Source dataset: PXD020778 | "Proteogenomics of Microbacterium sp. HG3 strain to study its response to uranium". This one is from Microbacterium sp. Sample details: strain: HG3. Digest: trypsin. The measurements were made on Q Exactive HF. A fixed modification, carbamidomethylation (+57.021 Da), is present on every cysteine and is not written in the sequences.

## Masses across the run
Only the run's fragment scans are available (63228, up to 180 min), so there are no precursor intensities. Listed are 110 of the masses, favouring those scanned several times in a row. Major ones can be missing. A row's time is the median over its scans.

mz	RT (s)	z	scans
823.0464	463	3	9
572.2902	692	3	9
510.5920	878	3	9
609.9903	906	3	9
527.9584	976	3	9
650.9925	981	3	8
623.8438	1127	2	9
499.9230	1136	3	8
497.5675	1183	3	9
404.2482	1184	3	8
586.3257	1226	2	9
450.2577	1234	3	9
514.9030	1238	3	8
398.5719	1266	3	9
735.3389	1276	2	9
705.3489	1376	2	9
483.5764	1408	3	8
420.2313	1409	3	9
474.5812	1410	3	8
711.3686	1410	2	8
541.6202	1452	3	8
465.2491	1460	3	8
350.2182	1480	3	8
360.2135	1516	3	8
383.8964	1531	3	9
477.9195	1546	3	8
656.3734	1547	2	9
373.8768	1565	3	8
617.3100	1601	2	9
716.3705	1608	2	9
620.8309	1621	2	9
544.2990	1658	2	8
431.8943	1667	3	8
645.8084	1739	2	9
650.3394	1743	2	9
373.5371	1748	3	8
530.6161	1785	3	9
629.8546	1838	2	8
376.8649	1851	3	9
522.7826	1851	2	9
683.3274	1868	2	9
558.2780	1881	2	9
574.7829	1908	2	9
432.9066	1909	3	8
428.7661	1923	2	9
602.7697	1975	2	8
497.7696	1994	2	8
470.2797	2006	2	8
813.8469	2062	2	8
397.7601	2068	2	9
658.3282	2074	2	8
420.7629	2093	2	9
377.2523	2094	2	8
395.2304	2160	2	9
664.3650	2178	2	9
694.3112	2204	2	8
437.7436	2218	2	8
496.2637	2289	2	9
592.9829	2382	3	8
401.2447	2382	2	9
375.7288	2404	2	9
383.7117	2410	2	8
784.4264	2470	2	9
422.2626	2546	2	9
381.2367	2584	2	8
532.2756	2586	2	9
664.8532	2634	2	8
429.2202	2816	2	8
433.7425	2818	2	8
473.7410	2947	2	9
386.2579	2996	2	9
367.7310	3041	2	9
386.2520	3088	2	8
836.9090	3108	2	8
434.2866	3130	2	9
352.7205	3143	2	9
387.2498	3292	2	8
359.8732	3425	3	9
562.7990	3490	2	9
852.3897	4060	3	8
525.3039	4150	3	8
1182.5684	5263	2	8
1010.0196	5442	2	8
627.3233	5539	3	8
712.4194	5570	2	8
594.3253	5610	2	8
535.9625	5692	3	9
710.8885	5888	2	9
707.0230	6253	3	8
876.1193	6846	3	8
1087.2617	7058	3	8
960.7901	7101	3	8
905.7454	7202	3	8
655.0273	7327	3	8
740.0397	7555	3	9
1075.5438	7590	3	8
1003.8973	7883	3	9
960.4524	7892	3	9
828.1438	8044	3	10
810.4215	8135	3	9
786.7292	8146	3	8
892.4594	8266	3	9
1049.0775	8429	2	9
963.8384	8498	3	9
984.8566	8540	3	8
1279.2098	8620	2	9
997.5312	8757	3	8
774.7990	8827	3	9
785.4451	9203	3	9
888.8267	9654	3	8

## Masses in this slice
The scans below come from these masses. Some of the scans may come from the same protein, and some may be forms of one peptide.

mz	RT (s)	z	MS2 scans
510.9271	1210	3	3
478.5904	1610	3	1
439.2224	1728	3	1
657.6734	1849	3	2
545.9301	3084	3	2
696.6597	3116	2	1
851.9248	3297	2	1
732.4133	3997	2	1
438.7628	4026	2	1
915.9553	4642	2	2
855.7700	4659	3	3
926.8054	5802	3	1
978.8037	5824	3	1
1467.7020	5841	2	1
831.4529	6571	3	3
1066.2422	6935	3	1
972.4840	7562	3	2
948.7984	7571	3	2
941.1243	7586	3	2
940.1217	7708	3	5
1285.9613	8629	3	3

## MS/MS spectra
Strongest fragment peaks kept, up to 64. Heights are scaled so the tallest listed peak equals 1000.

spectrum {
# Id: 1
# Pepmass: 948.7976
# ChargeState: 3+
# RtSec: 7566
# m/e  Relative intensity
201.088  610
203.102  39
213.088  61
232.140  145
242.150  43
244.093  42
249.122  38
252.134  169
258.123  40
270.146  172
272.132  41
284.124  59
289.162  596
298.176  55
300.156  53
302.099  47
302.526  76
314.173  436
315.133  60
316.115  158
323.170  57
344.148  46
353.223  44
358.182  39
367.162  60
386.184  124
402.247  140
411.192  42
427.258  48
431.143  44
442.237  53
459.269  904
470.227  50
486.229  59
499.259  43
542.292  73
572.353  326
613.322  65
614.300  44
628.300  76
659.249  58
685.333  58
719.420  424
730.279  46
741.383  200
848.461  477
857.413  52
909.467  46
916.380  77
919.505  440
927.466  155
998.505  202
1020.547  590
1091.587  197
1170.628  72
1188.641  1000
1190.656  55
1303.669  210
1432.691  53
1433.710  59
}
ID: AELLDAGAWALDDAEDPATAEFLGLGGR
Chance of being right: 99%
Explained peaks: 232.140 [y2], 289.162 [y3], 402.247 [y4], 459.269 [y5], 572.353 [y6], 719.420 [y7], 848.461 [y8], 919.505 [y9], 1020.547 [y10], 1091.587 [y11], 1188.641 [y12], 1303.669 [y13], 1432.691 [y14], 201.088 [b2], 314.173 [b3], 427.258 [b4], 542.292 [b5], 613.322 [b6], 741.383 [b8], 927.466 [b9], 998.505 [b10], 272.132 [y3-NH3], 442.237 [y5-NH3], 1170.628 [y12-H2O], 213.088 [int(DP)], 244.093 [int(DAG)], 252.134 [int(PAT-H2O)], 258.123 [int(AW)], 270.146 [int(PAT)], 284.124 [int(DPA)], 300.156 [int(LDA)], 302.099 [int(DDA)], 315.133 [int(DAGA)], 316.115 [int(DAE)], 344.148 [int(LDD)], 386.184 [int(AGAW)], 431.143 [int(DDAE)], 470.227 [int(PATAE)]

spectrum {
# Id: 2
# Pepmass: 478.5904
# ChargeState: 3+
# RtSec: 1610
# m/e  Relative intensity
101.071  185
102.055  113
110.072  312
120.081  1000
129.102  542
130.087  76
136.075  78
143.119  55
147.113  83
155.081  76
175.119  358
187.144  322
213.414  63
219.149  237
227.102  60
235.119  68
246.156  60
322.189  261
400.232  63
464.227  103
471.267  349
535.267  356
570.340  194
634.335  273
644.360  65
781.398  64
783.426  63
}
ID: QKAPEVFVAM(ox)AAR
Chance of being right: 99%
Explained peaks: 175.119 [y1], 246.156 [y2], 464.227 [y4], 535.267 [y5], 634.335 [y6], 781.398 [y7], 400.232 [y4-CH4SO], 471.267 [y5-CH4SO], 120.081 [b2-H2O^2], 101.071 [a1], 227.102 [int(PE)], 102.055 [imm E]

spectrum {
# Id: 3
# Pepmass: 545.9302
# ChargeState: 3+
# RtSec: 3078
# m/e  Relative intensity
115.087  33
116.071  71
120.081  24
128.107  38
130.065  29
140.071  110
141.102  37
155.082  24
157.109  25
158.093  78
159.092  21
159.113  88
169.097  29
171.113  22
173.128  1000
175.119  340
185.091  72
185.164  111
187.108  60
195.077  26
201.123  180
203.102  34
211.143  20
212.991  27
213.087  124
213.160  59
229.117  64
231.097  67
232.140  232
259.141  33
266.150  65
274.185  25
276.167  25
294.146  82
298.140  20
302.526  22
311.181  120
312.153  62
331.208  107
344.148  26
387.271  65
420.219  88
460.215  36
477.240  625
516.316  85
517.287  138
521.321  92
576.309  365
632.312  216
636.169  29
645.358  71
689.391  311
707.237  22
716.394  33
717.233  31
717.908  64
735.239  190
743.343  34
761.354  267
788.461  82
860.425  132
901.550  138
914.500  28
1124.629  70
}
ID: no peptide assigned
Some peaks fit a peptide that may have been co-isolated: ETVEDWVGR (2+, m/z 545.76): 175.119 [y1], 231.097 [b2], 232.140 [y2], 331.208 [y3], 517.287 [y4], 632.312 [y5], 761.354 [y6], 860.425 [y7]

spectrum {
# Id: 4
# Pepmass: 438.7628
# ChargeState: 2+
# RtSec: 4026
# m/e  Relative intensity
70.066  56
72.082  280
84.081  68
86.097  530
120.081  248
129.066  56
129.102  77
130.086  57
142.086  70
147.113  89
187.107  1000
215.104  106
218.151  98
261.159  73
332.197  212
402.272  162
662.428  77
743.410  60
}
ID: DVFLAIAK
Chance of being right: 99%
Explained peaks: 147.113 [y1], 218.151 [y2], 402.272 [y4], 662.428 [y6], 215.104 [b2], 129.102 [y1-H2O], 130.086 [y1-NH3], 187.107 [a2], 261.159 [int(FL)], 332.197 [int(FLA)], 72.082 [imm V], 84.081 [imm K-NH3], 86.097 [imm L/I], 120.081 [imm F]

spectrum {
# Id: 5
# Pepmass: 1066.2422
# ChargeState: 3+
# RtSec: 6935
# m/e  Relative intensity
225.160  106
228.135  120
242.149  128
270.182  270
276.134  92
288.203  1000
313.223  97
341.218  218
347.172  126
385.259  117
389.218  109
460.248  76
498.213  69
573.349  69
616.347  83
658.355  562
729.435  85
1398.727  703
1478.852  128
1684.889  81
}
ID: IGVAFQLLDDVIDLSAKPEETGKVPGTDLR
Chance of being right: 90%
From: Polyprenyl synthetase family protein (F6W70_02825, A0AAD3X3J1, Microbacterium maritypicum)
Explained peaks: 288.203 [y2], 658.355 [y6], 1398.727 [y13], 1684.889 [y16], 270.182 [b3], 341.218 [b4], 616.347 [b6], 729.435 [b7], 313.223 [a4], 228.135 [int(GVA)], 242.149 [int(QL)], 276.134 [int(FQ)], 347.172 [int(AFQ)], 389.218 [int(FQL)]

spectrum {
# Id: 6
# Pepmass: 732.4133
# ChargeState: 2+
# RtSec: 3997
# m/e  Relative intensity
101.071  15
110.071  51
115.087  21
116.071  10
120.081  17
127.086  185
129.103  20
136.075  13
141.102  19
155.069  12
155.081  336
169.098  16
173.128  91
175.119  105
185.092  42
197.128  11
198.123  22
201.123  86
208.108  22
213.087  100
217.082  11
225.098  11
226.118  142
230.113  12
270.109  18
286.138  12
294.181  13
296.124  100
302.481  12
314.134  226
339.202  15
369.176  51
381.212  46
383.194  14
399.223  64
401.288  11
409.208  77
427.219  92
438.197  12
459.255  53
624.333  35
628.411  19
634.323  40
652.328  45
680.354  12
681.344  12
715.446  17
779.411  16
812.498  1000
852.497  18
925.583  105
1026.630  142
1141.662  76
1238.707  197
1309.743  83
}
ID: GPAPDTLPSGAVLLR
Chance of being right: 99%
From: GTP cyclohydrolase I (NMQ05_02865, A0ACD4B7F9, Microbacterium maritypicum)
Explained peaks: 175.119 [y1], 401.288 [y3], 628.411 [y6], 715.446 [y7], 812.498 [y8], 925.583 [y9], 1026.630 [y10], 1141.662 [y11], 1238.707 [y12], 1309.743 [y13], 155.081 [b2], 226.118 [b3], 438.197 [b5], 652.328 [b7], 208.108 [b3-H2O], 634.323 [b7-H2O], 127.086 [a2], 198.123 [a3], 624.333 [a7], 141.102 [int(PA-CO)], 169.098 [int(PA)], 185.092 [int(PS)], 213.087 [int(PD)], 217.082 [int(DT)], 296.124 [int(PDT-H2O)], 314.134 [int(PDT)], 399.223 [int(TLPS)], 427.219 [int(PDTL)]

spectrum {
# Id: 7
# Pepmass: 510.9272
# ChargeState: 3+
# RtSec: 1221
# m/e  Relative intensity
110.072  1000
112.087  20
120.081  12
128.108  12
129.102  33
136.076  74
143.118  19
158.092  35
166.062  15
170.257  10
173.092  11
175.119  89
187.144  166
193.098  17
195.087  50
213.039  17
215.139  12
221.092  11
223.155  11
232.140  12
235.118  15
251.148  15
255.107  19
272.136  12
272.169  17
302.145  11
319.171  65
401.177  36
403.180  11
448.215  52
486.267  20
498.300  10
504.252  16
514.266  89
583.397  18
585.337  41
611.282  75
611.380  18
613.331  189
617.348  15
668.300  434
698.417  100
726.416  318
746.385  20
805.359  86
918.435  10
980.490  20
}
ID: DREIVLHGYESGR
Chance of being right: 99%
Explained peaks: 175.119 [y1], 232.140 [y2], 319.171 [y3], 448.215 [y4], 611.282 [y5], 668.300 [y6], 805.359 [y7], 403.180 [y7^2], 918.435 [y8], 272.136 [b2], 401.177 [b3], 514.266 [b4], 613.331 [b5], 726.416 [b6], 158.092 [y1-NH3], 302.145 [y3-NH3], 255.107 [b2-NH3], 486.267 [a4], 585.337 [a5], 698.417 [a6], 193.098 [int(GY-CO)], 195.087 [int(HG)], 221.092 [int(GY)], 223.155 [int(LH-CO)], 251.148 [int(LH)], 110.072 [imm H], 112.087 [imm R-NH3], 136.076 [imm Y]

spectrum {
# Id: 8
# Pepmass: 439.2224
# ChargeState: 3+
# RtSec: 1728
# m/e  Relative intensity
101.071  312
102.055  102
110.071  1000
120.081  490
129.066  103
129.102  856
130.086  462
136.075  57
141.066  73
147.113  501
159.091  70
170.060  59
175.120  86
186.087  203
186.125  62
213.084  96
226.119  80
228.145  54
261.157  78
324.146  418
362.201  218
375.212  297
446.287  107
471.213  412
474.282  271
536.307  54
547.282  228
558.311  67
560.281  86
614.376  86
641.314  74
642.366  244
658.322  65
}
ID: WHFIGQGQTNK
Chance of being right: 99%
From: Pyridoxal phosphate homeostasis protein (MLI01_10810, A0A4Y4B3K5, Microbacterium maritypicum)
Explained peaks: 147.113 [y1], 261.157 [y2], 362.201 [y3], 547.282 [y5], 324.146 [b2], 471.213 [b3], 641.314 [b5], 129.102 [y1-H2O], 130.086 [y1-NH3], 658.322 [y6-NH3], 186.087 [int(GQ)], 101.071 [imm Q], 110.071 [imm H], 120.081 [imm F], 159.091 [imm W]

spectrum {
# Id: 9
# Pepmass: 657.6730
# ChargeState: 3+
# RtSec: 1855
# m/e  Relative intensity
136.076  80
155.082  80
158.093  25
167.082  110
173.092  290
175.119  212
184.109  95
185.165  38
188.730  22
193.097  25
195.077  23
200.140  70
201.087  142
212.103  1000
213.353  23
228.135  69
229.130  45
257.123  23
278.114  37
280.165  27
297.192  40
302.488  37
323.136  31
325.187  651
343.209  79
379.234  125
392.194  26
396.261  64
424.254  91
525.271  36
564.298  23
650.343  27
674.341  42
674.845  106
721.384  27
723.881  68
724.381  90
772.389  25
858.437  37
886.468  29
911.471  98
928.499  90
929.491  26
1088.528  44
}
ID: AEPNLVGYGAAPTSSGRPAR
Chance of being right: 90%
Explained peaks: 175.119 [y1], 343.209 [y3], 928.499 [y9], 564.298 [y12^2], 674.341 [y14^2], 723.881 [y15^2], 201.087 [b2], 525.271 [b5], 158.093 [y1-NH3], 229.130 [y2-NH3], 911.471 [y9-NH3], 173.092 [a2], 278.114 [int(GYG)], 325.187 [int(PNL)], 424.254 [int(PNLV)], 136.076 [imm Y], 724.381 [y15^2 iso1]

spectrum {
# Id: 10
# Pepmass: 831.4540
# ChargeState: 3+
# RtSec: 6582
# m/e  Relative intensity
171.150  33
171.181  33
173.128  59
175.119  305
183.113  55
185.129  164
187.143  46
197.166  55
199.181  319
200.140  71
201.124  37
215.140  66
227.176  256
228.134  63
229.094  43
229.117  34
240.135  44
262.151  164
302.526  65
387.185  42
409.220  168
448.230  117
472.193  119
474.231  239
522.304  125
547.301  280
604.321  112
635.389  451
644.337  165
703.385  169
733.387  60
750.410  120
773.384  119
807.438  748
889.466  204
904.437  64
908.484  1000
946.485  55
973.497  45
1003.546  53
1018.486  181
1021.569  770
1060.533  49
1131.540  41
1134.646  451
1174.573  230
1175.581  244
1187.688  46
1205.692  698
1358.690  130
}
ID: GVPAAHAVWGNNIAILTGDILFSR
Chance of being right: 99%
From: Polyprenyl synthetase family protein (F6W70_02825, A0AAD3X3J1, Microbacterium maritypicum)
Explained peaks: 175.119 [y1], 262.151 [y2], 409.220 [y3], 522.304 [y4], 635.389 [y5], 750.410 [y6], 807.438 [y7], 908.484 [y8], 1021.569 [y9], 1134.646 [y10], 1205.692 [y11], 604.321 [b7], 703.385 [b8], 889.466 [b9], 946.485 [b10], 1060.533 [b11], 1174.573 [b12], 644.337 [b13^2], 1358.690 [b14], 733.387 [y6-NH3], 1187.688 [y11-H2O], 185.129 [int(IA)], 187.143 [int(LT-CO)], 199.181 [int(IL-CO)], 200.140 [int(NI-CO)], 201.124 [int(DI-CO)], 215.140 [int(LT)], 227.176 [int(IL)], 228.134 [int(NI)], 229.094 [int(NN)], 229.117 [int(DI)], 240.135 [int(PAA)], 387.185 [int(LTGD)], 448.230 [int(PAAHA)], 472.193 [int(WGNN)], 547.301 [int(PAAHAV)], 1175.581 [b12 iso1]

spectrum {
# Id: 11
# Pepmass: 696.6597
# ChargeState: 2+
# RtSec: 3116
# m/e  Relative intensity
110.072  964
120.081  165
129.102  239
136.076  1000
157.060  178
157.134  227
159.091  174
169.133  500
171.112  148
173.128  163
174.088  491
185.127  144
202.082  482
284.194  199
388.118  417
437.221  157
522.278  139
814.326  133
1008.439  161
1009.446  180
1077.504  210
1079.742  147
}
ID: none found

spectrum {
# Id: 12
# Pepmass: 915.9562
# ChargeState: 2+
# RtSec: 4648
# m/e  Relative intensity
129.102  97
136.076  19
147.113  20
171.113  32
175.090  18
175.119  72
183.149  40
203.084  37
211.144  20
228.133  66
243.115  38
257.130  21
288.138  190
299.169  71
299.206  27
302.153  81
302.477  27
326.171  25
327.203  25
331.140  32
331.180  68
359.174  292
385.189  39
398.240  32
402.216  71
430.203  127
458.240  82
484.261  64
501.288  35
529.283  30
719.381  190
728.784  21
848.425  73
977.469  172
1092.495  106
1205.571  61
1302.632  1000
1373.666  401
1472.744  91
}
ID: GVMAVAPLDEEPASAFAR
Chance of being right: 99%
From: Pyridoxal phosphate homeostasis protein (MLI01_10810, A0A4Y4B3K5, Microbacterium maritypicum)
Explained peaks: 175.119 [y1], 719.381 [y7], 848.425 [y8], 977.469 [y9], 1092.495 [y10], 1205.571 [y11], 1302.632 [y12], 1373.666 [y13], 1472.744 [y14], 288.138 [b3], 359.174 [b4], 458.240 [b5], 529.283 [b6], 129.102 [a2], 331.180 [a4], 501.288 [a6], 171.113 [int(AV)], 175.090 [int(MA-CO)], 183.149 [int(PL-CO)], 203.084 [int(MA)], 211.144 [int(PL)], 302.153 [int(VMA)], 326.171 [int(PLD)]

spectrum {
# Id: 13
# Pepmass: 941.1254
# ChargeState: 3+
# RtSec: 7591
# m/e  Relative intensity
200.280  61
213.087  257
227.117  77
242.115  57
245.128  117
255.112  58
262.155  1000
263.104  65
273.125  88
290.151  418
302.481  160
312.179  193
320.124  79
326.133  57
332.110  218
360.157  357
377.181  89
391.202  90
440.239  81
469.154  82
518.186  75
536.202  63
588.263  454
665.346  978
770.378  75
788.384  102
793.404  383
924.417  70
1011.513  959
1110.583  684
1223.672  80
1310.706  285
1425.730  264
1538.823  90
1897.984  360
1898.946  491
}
ID: W(kyn)VSEDFGVPDFLDSLVAFQPQQHR
Chance of being right: 90%
Explained peaks: 312.179 [y2], 440.239 [y3], 665.346 [y5], 793.404 [y6], 1011.513 [y8], 1110.583 [y9], 1223.672 [y10], 1310.706 [y11], 1425.730 [y12], 1538.823 [y13], 1897.984 [y16], 290.151 [b2], 377.181 [b3], 924.417 [b8], 262.155 [a2], 213.087 [int(PD)], 263.104 [int(DF)], 320.124 [int(DFG)], 332.110 [int(SED)], 360.157 [int(PDF)]

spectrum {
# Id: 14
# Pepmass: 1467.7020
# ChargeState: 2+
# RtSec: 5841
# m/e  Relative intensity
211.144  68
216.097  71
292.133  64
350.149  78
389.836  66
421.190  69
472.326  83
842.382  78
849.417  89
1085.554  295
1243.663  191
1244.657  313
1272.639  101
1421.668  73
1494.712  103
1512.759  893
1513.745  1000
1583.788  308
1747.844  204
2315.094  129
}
ID: YWAAQGGPVEQYAPGSWGPASADDLLAR selected as M+1
Chance of being right: 45%
Lower-ranked matches: YWAAEGGPVEQYAPGSWGPASADDLLAR 10%
More than one peptide fits the precursor and some of the fragments.
Explained peaks (top candidate): 472.326 [y4], 1085.554 [y11], 1512.759 [y15], 1583.788 [y16], 350.149 [b2], 421.190 [b3], 1421.668 [b13], 1494.712 [y15-H2O]

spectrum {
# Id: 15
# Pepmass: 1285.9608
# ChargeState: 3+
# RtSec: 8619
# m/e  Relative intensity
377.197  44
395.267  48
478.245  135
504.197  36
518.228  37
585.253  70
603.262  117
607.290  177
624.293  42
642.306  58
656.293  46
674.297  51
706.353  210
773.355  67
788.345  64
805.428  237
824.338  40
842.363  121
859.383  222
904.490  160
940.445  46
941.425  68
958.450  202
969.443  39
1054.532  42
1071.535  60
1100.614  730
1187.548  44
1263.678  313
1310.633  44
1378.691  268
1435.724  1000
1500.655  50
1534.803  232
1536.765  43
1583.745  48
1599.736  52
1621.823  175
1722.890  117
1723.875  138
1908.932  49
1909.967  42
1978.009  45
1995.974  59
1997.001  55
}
ID: unknown

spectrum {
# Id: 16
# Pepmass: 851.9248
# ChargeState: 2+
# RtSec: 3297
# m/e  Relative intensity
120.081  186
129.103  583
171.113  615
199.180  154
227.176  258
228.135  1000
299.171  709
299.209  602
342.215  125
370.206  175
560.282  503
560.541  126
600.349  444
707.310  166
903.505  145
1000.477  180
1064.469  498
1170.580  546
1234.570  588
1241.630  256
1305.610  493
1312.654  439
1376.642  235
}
ID: VAGVAAGLDLEM(ox)PSSGGR
Chance of being right: 90%
Explained peaks: 560.282 [y6], 707.310 [y7], 1064.469 [y10], 1234.570 [y12], 1305.610 [y13], 1376.642 [y14], 171.113 [b2], 228.135 [b3], 1170.580 [y12-CH4SO], 1312.654 [y14-CH4SO], 299.171 [int(AGVA)]

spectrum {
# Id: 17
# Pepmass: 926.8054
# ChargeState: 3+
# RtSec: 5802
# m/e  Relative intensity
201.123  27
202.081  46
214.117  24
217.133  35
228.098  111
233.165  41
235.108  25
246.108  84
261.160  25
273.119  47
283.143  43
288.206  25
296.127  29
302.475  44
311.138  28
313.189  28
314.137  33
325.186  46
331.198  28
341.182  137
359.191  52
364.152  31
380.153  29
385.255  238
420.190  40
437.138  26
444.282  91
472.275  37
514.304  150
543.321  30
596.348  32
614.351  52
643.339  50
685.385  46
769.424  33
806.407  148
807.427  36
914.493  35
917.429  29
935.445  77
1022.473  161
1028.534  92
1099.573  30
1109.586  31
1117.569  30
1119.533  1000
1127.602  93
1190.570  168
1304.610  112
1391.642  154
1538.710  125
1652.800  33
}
ID: TGSLIAAATQGGVIFSNAPSEYEEPLR
Chance of being right: 99%
Explained peaks: 288.206 [y2], 385.255 [y3], 514.304 [y4], 643.339 [y5], 806.407 [y6], 935.445 [y7], 1022.473 [y8], 1119.533 [y9], 1190.570 [y10], 1304.610 [y11], 1391.642 [y12], 1538.710 [y13], 246.108 [b3], 359.191 [b4], 472.275 [b5], 543.321 [b6], 614.351 [b7], 685.385 [b8], 914.493 [b10], 1028.534 [b12], 1127.602 [b13], 917.429 [y7-H2O], 228.098 [b3-H2O], 341.182 [b4-H2O], 1109.586 [b13-H2O], 331.198 [a4], 444.282 [a5], 201.123 [int(SL)], 202.081 [int(SN)], 214.117 [int(AAA)], 233.165 [int(IF-CO)], 235.108 [int(FS)], 261.160 [int(IF)], 273.119 [int(SNA)], 420.190 [int(FSNA)]

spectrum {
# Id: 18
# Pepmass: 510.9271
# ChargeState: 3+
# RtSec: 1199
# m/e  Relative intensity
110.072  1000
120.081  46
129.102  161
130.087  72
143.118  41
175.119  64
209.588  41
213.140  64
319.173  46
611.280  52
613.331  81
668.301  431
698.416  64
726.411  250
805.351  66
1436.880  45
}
Same precursor as scan 7 and at about the same time. The peaks in common include scan 7's b5, b6, y1, y3, y5 and y6.
ID: DREIVLHGYESGR
Chance of being right: 99%
Explained peaks: 175.119 [y1], 319.173 [y3], 611.280 [y5], 668.301 [y6], 613.331 [b5], 726.411 [b6], 698.416 [a6], 110.072 [imm H]

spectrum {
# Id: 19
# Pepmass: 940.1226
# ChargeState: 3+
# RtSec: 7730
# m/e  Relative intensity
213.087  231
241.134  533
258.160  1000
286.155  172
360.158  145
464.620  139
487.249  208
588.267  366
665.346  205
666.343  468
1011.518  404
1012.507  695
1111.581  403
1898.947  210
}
ID: WVSEDFGVPDFLDSLVAFQPQ(deam)QHR
Chance of being right: 25%
Lower-ranked matches: WVSEDFGVPDFLDSLVAFQPQQ(deam)HR 25%; WVSEDFGVPDFLDSLVAFQ(deam)PQQHR 10%
Too few site-determining ions to place the modification firmly.
Explained peaks (top candidate): 666.343 [y5], 1012.507 [y8], 1111.581 [y9], 1898.947 [y16], 286.155 [b2], 258.160 [a2], 213.087 [int(PD)], 360.158 [int(PDF)]

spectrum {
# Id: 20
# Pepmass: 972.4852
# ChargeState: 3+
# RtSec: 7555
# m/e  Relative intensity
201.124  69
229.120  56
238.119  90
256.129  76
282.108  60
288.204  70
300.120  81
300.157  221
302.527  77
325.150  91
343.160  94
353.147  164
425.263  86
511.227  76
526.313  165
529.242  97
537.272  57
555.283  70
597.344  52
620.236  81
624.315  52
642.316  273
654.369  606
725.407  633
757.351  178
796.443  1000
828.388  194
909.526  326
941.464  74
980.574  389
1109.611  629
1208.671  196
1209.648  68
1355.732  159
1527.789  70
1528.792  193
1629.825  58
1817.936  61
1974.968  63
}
ID: AIDPSASWISAGMTGDFVEAIAAGATHLR
Chance of being right: 65%
Lower-ranked matches: AVEPSASWISAGMTGDFVEAIAAGATHLR 25%
More than one peptide fits the precursor and some of the fragments.
Explained peaks (top candidate): 288.204 [y2], 425.263 [y3], 526.313 [y4], 597.344 [y5], 654.369 [y6], 725.407 [y7], 796.443 [y8], 909.526 [y9], 980.574 [y10], 1109.611 [y11], 1208.671 [y12], 1355.732 [y13], 1527.789 [y15], 1974.968 [y20], 300.157 [b3], 555.283 [b6], 642.316 [b7], 828.388 [b8], 941.464 [b9], 537.272 [b6-H2O], 201.124 [int(IS)], 229.120 [int(ID)], 238.119 [int(PSA-H2O)], 256.129 [int(PSA)], 282.108 [int(DPS-H2O)], 300.120 [int(DPS)], 343.160 [int(PSAS)], 529.242 [int(PSASW)]

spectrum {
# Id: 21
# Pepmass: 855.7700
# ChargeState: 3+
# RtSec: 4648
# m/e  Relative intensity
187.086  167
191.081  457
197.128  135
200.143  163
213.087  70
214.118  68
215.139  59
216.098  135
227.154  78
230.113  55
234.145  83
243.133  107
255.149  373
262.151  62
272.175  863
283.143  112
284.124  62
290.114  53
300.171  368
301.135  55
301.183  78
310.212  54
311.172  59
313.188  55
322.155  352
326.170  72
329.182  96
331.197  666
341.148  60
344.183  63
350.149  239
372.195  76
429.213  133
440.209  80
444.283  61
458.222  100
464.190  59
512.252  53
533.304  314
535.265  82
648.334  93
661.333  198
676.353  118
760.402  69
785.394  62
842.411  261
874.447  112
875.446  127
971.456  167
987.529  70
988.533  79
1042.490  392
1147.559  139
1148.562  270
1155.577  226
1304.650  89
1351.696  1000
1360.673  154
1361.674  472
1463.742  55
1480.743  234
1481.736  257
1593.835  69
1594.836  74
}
ID: WLETAGVNTLEPVIAEGHDGTISR
Chance of being right: 99%
Explained peaks: 262.151 [y2], 533.304 [y5], 648.334 [y6], 785.394 [y7], 842.411 [y8], 971.456 [y9], 1042.490 [y10], 1155.577 [y11], 1351.696 [y13], 676.353 [y13^2], 1480.743 [y14], 1593.835 [y15], 300.171 [b2], 429.213 [b3], 1594.836 [b15], 512.252 [b4-H2O], 272.175 [a2], 197.128 [int(PV)], 214.118 [int(VN)], 215.139 [int(TL)], 216.098 [int(NT)], 230.113 [int(TAG)], 243.133 [int(LE)], 310.212 [int(PVI)], 311.172 [int(NTL-H2O)], 326.170 [int(EPV)], 329.182 [int(NTL)], 344.183 [int(LET)], 458.222 [int(NTLE)], 1481.736 [y14 iso1]
Probable second peptide in the scan: YWGGVCLNVGCIPSK (2+, m/z 855.41): 234.145 [y2], 331.197 [y3], 350.149 [b2], 444.283 [y4], 464.190 [b4], 661.333 [y6], 760.402 [y7], 874.447 [y8], 987.529 [y9], 1147.559 [y10], 1360.673 [y13]

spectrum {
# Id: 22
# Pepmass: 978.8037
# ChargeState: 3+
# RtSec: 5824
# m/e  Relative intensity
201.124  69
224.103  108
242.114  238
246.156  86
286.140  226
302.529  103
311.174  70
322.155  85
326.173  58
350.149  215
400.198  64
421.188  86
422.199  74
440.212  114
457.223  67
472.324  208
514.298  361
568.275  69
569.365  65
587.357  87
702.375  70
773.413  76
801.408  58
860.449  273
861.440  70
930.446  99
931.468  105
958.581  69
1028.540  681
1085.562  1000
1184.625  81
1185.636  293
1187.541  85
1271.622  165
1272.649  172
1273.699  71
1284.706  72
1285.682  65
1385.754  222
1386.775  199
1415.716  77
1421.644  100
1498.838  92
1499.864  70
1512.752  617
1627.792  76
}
ID: YWAAQGGPVEQYAPGSWGPASADDLLAR selected as M+1
Chance of being right: 90%
Explained peaks: 246.156 [y2], 472.324 [y4], 587.357 [y5], 702.375 [y6], 773.413 [y7], 860.449 [y8], 931.468 [y9], 1028.540 [y10], 1085.562 [y11], 1271.622 [y12], 1415.716 [y14], 1512.752 [y15], 350.149 [b2], 421.188 [b3], 930.446 [b9], 1187.541 [b11], 1421.644 [b13], 322.155 [a2], 224.103 [int(PGS-H2O)], 242.114 [int(PGS)], 311.174 [int(GGPV)], 326.173 [int(PVE)]

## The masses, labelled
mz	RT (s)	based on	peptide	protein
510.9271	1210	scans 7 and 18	DREIVLHGYESGR	-
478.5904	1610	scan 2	QKAPEVFVAM(ox)AAR	-
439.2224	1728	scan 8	WHFIGQGQTNK	Pyridoxal phosphate homeostasis protein (A0A4Y4B3K5)
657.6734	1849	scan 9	AEPNLVGYGAAPTSSGRPAR	-
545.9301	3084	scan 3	not assigned	-
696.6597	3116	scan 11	not assigned	-
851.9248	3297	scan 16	VAGVAAGLDLEM(ox)PSSGGR	-
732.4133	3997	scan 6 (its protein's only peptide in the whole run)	GPAPDTLPSGAVLLR	GTP cyclohydrolase I (A0ACD4B7F9) (rests on one peptide)
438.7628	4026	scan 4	DVFLAIAK	-
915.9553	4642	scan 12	GVMAVAPLDEEPASAFAR	Pyridoxal phosphate homeostasis protein (A0A4Y4B3K5)
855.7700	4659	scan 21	WLETAGVNTLEPVIAEGHDGTISR	-
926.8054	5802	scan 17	TGSLIAAATQGGVIFSNAPSEYEEPLR	-
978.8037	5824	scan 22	YWAAQGGPVEQYAPGSWGPASADDLLAR selected as M+1	-
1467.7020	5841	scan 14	YWAAQGGPVEQYAPGSWGPASADDLLAR selected as M+1 (only a guess)	-
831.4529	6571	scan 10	GVPAAHAVWGNNIAILTGDILFSR	Polyprenyl synthetase family protein (A0AAD3X3J1)
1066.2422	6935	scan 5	IGVAFQLLDDVIDLSAKPEETGKVPGTDLR	Polyprenyl synthetase family protein (A0AAD3X3J1)
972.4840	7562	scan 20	AIDPSASWISAGMTGDFVEAIAAGATHLR (uncertain)	-
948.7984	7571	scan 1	AELLDAGAWALDDAEDPATAEFLGLGGR	-
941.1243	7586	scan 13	W(kyn)VSEDFGVPDFLDSLVAFQPQQHR	-
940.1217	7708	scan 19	WVSEDFGVPDFLDSLVAFQPQ(deam)QHR (only a guess)	-
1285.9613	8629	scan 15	not assigned	-

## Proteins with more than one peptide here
- Scans 5 and 10: 2 peptides of Polyprenyl synthetase family protein (F6W70_02825, A0AAD3X3J1, Microbacterium maritypicum). These scans cover residues 120-143 and 227-256 of its 353 residues.
- Scans 8 and 12: 2 peptides of Pyridoxal phosphate homeostasis protein (MLI01_10810, A0A4Y4B3K5, Microbacterium maritypicum). These scans cover residues 85-95 and 167-184 of its 235 residues.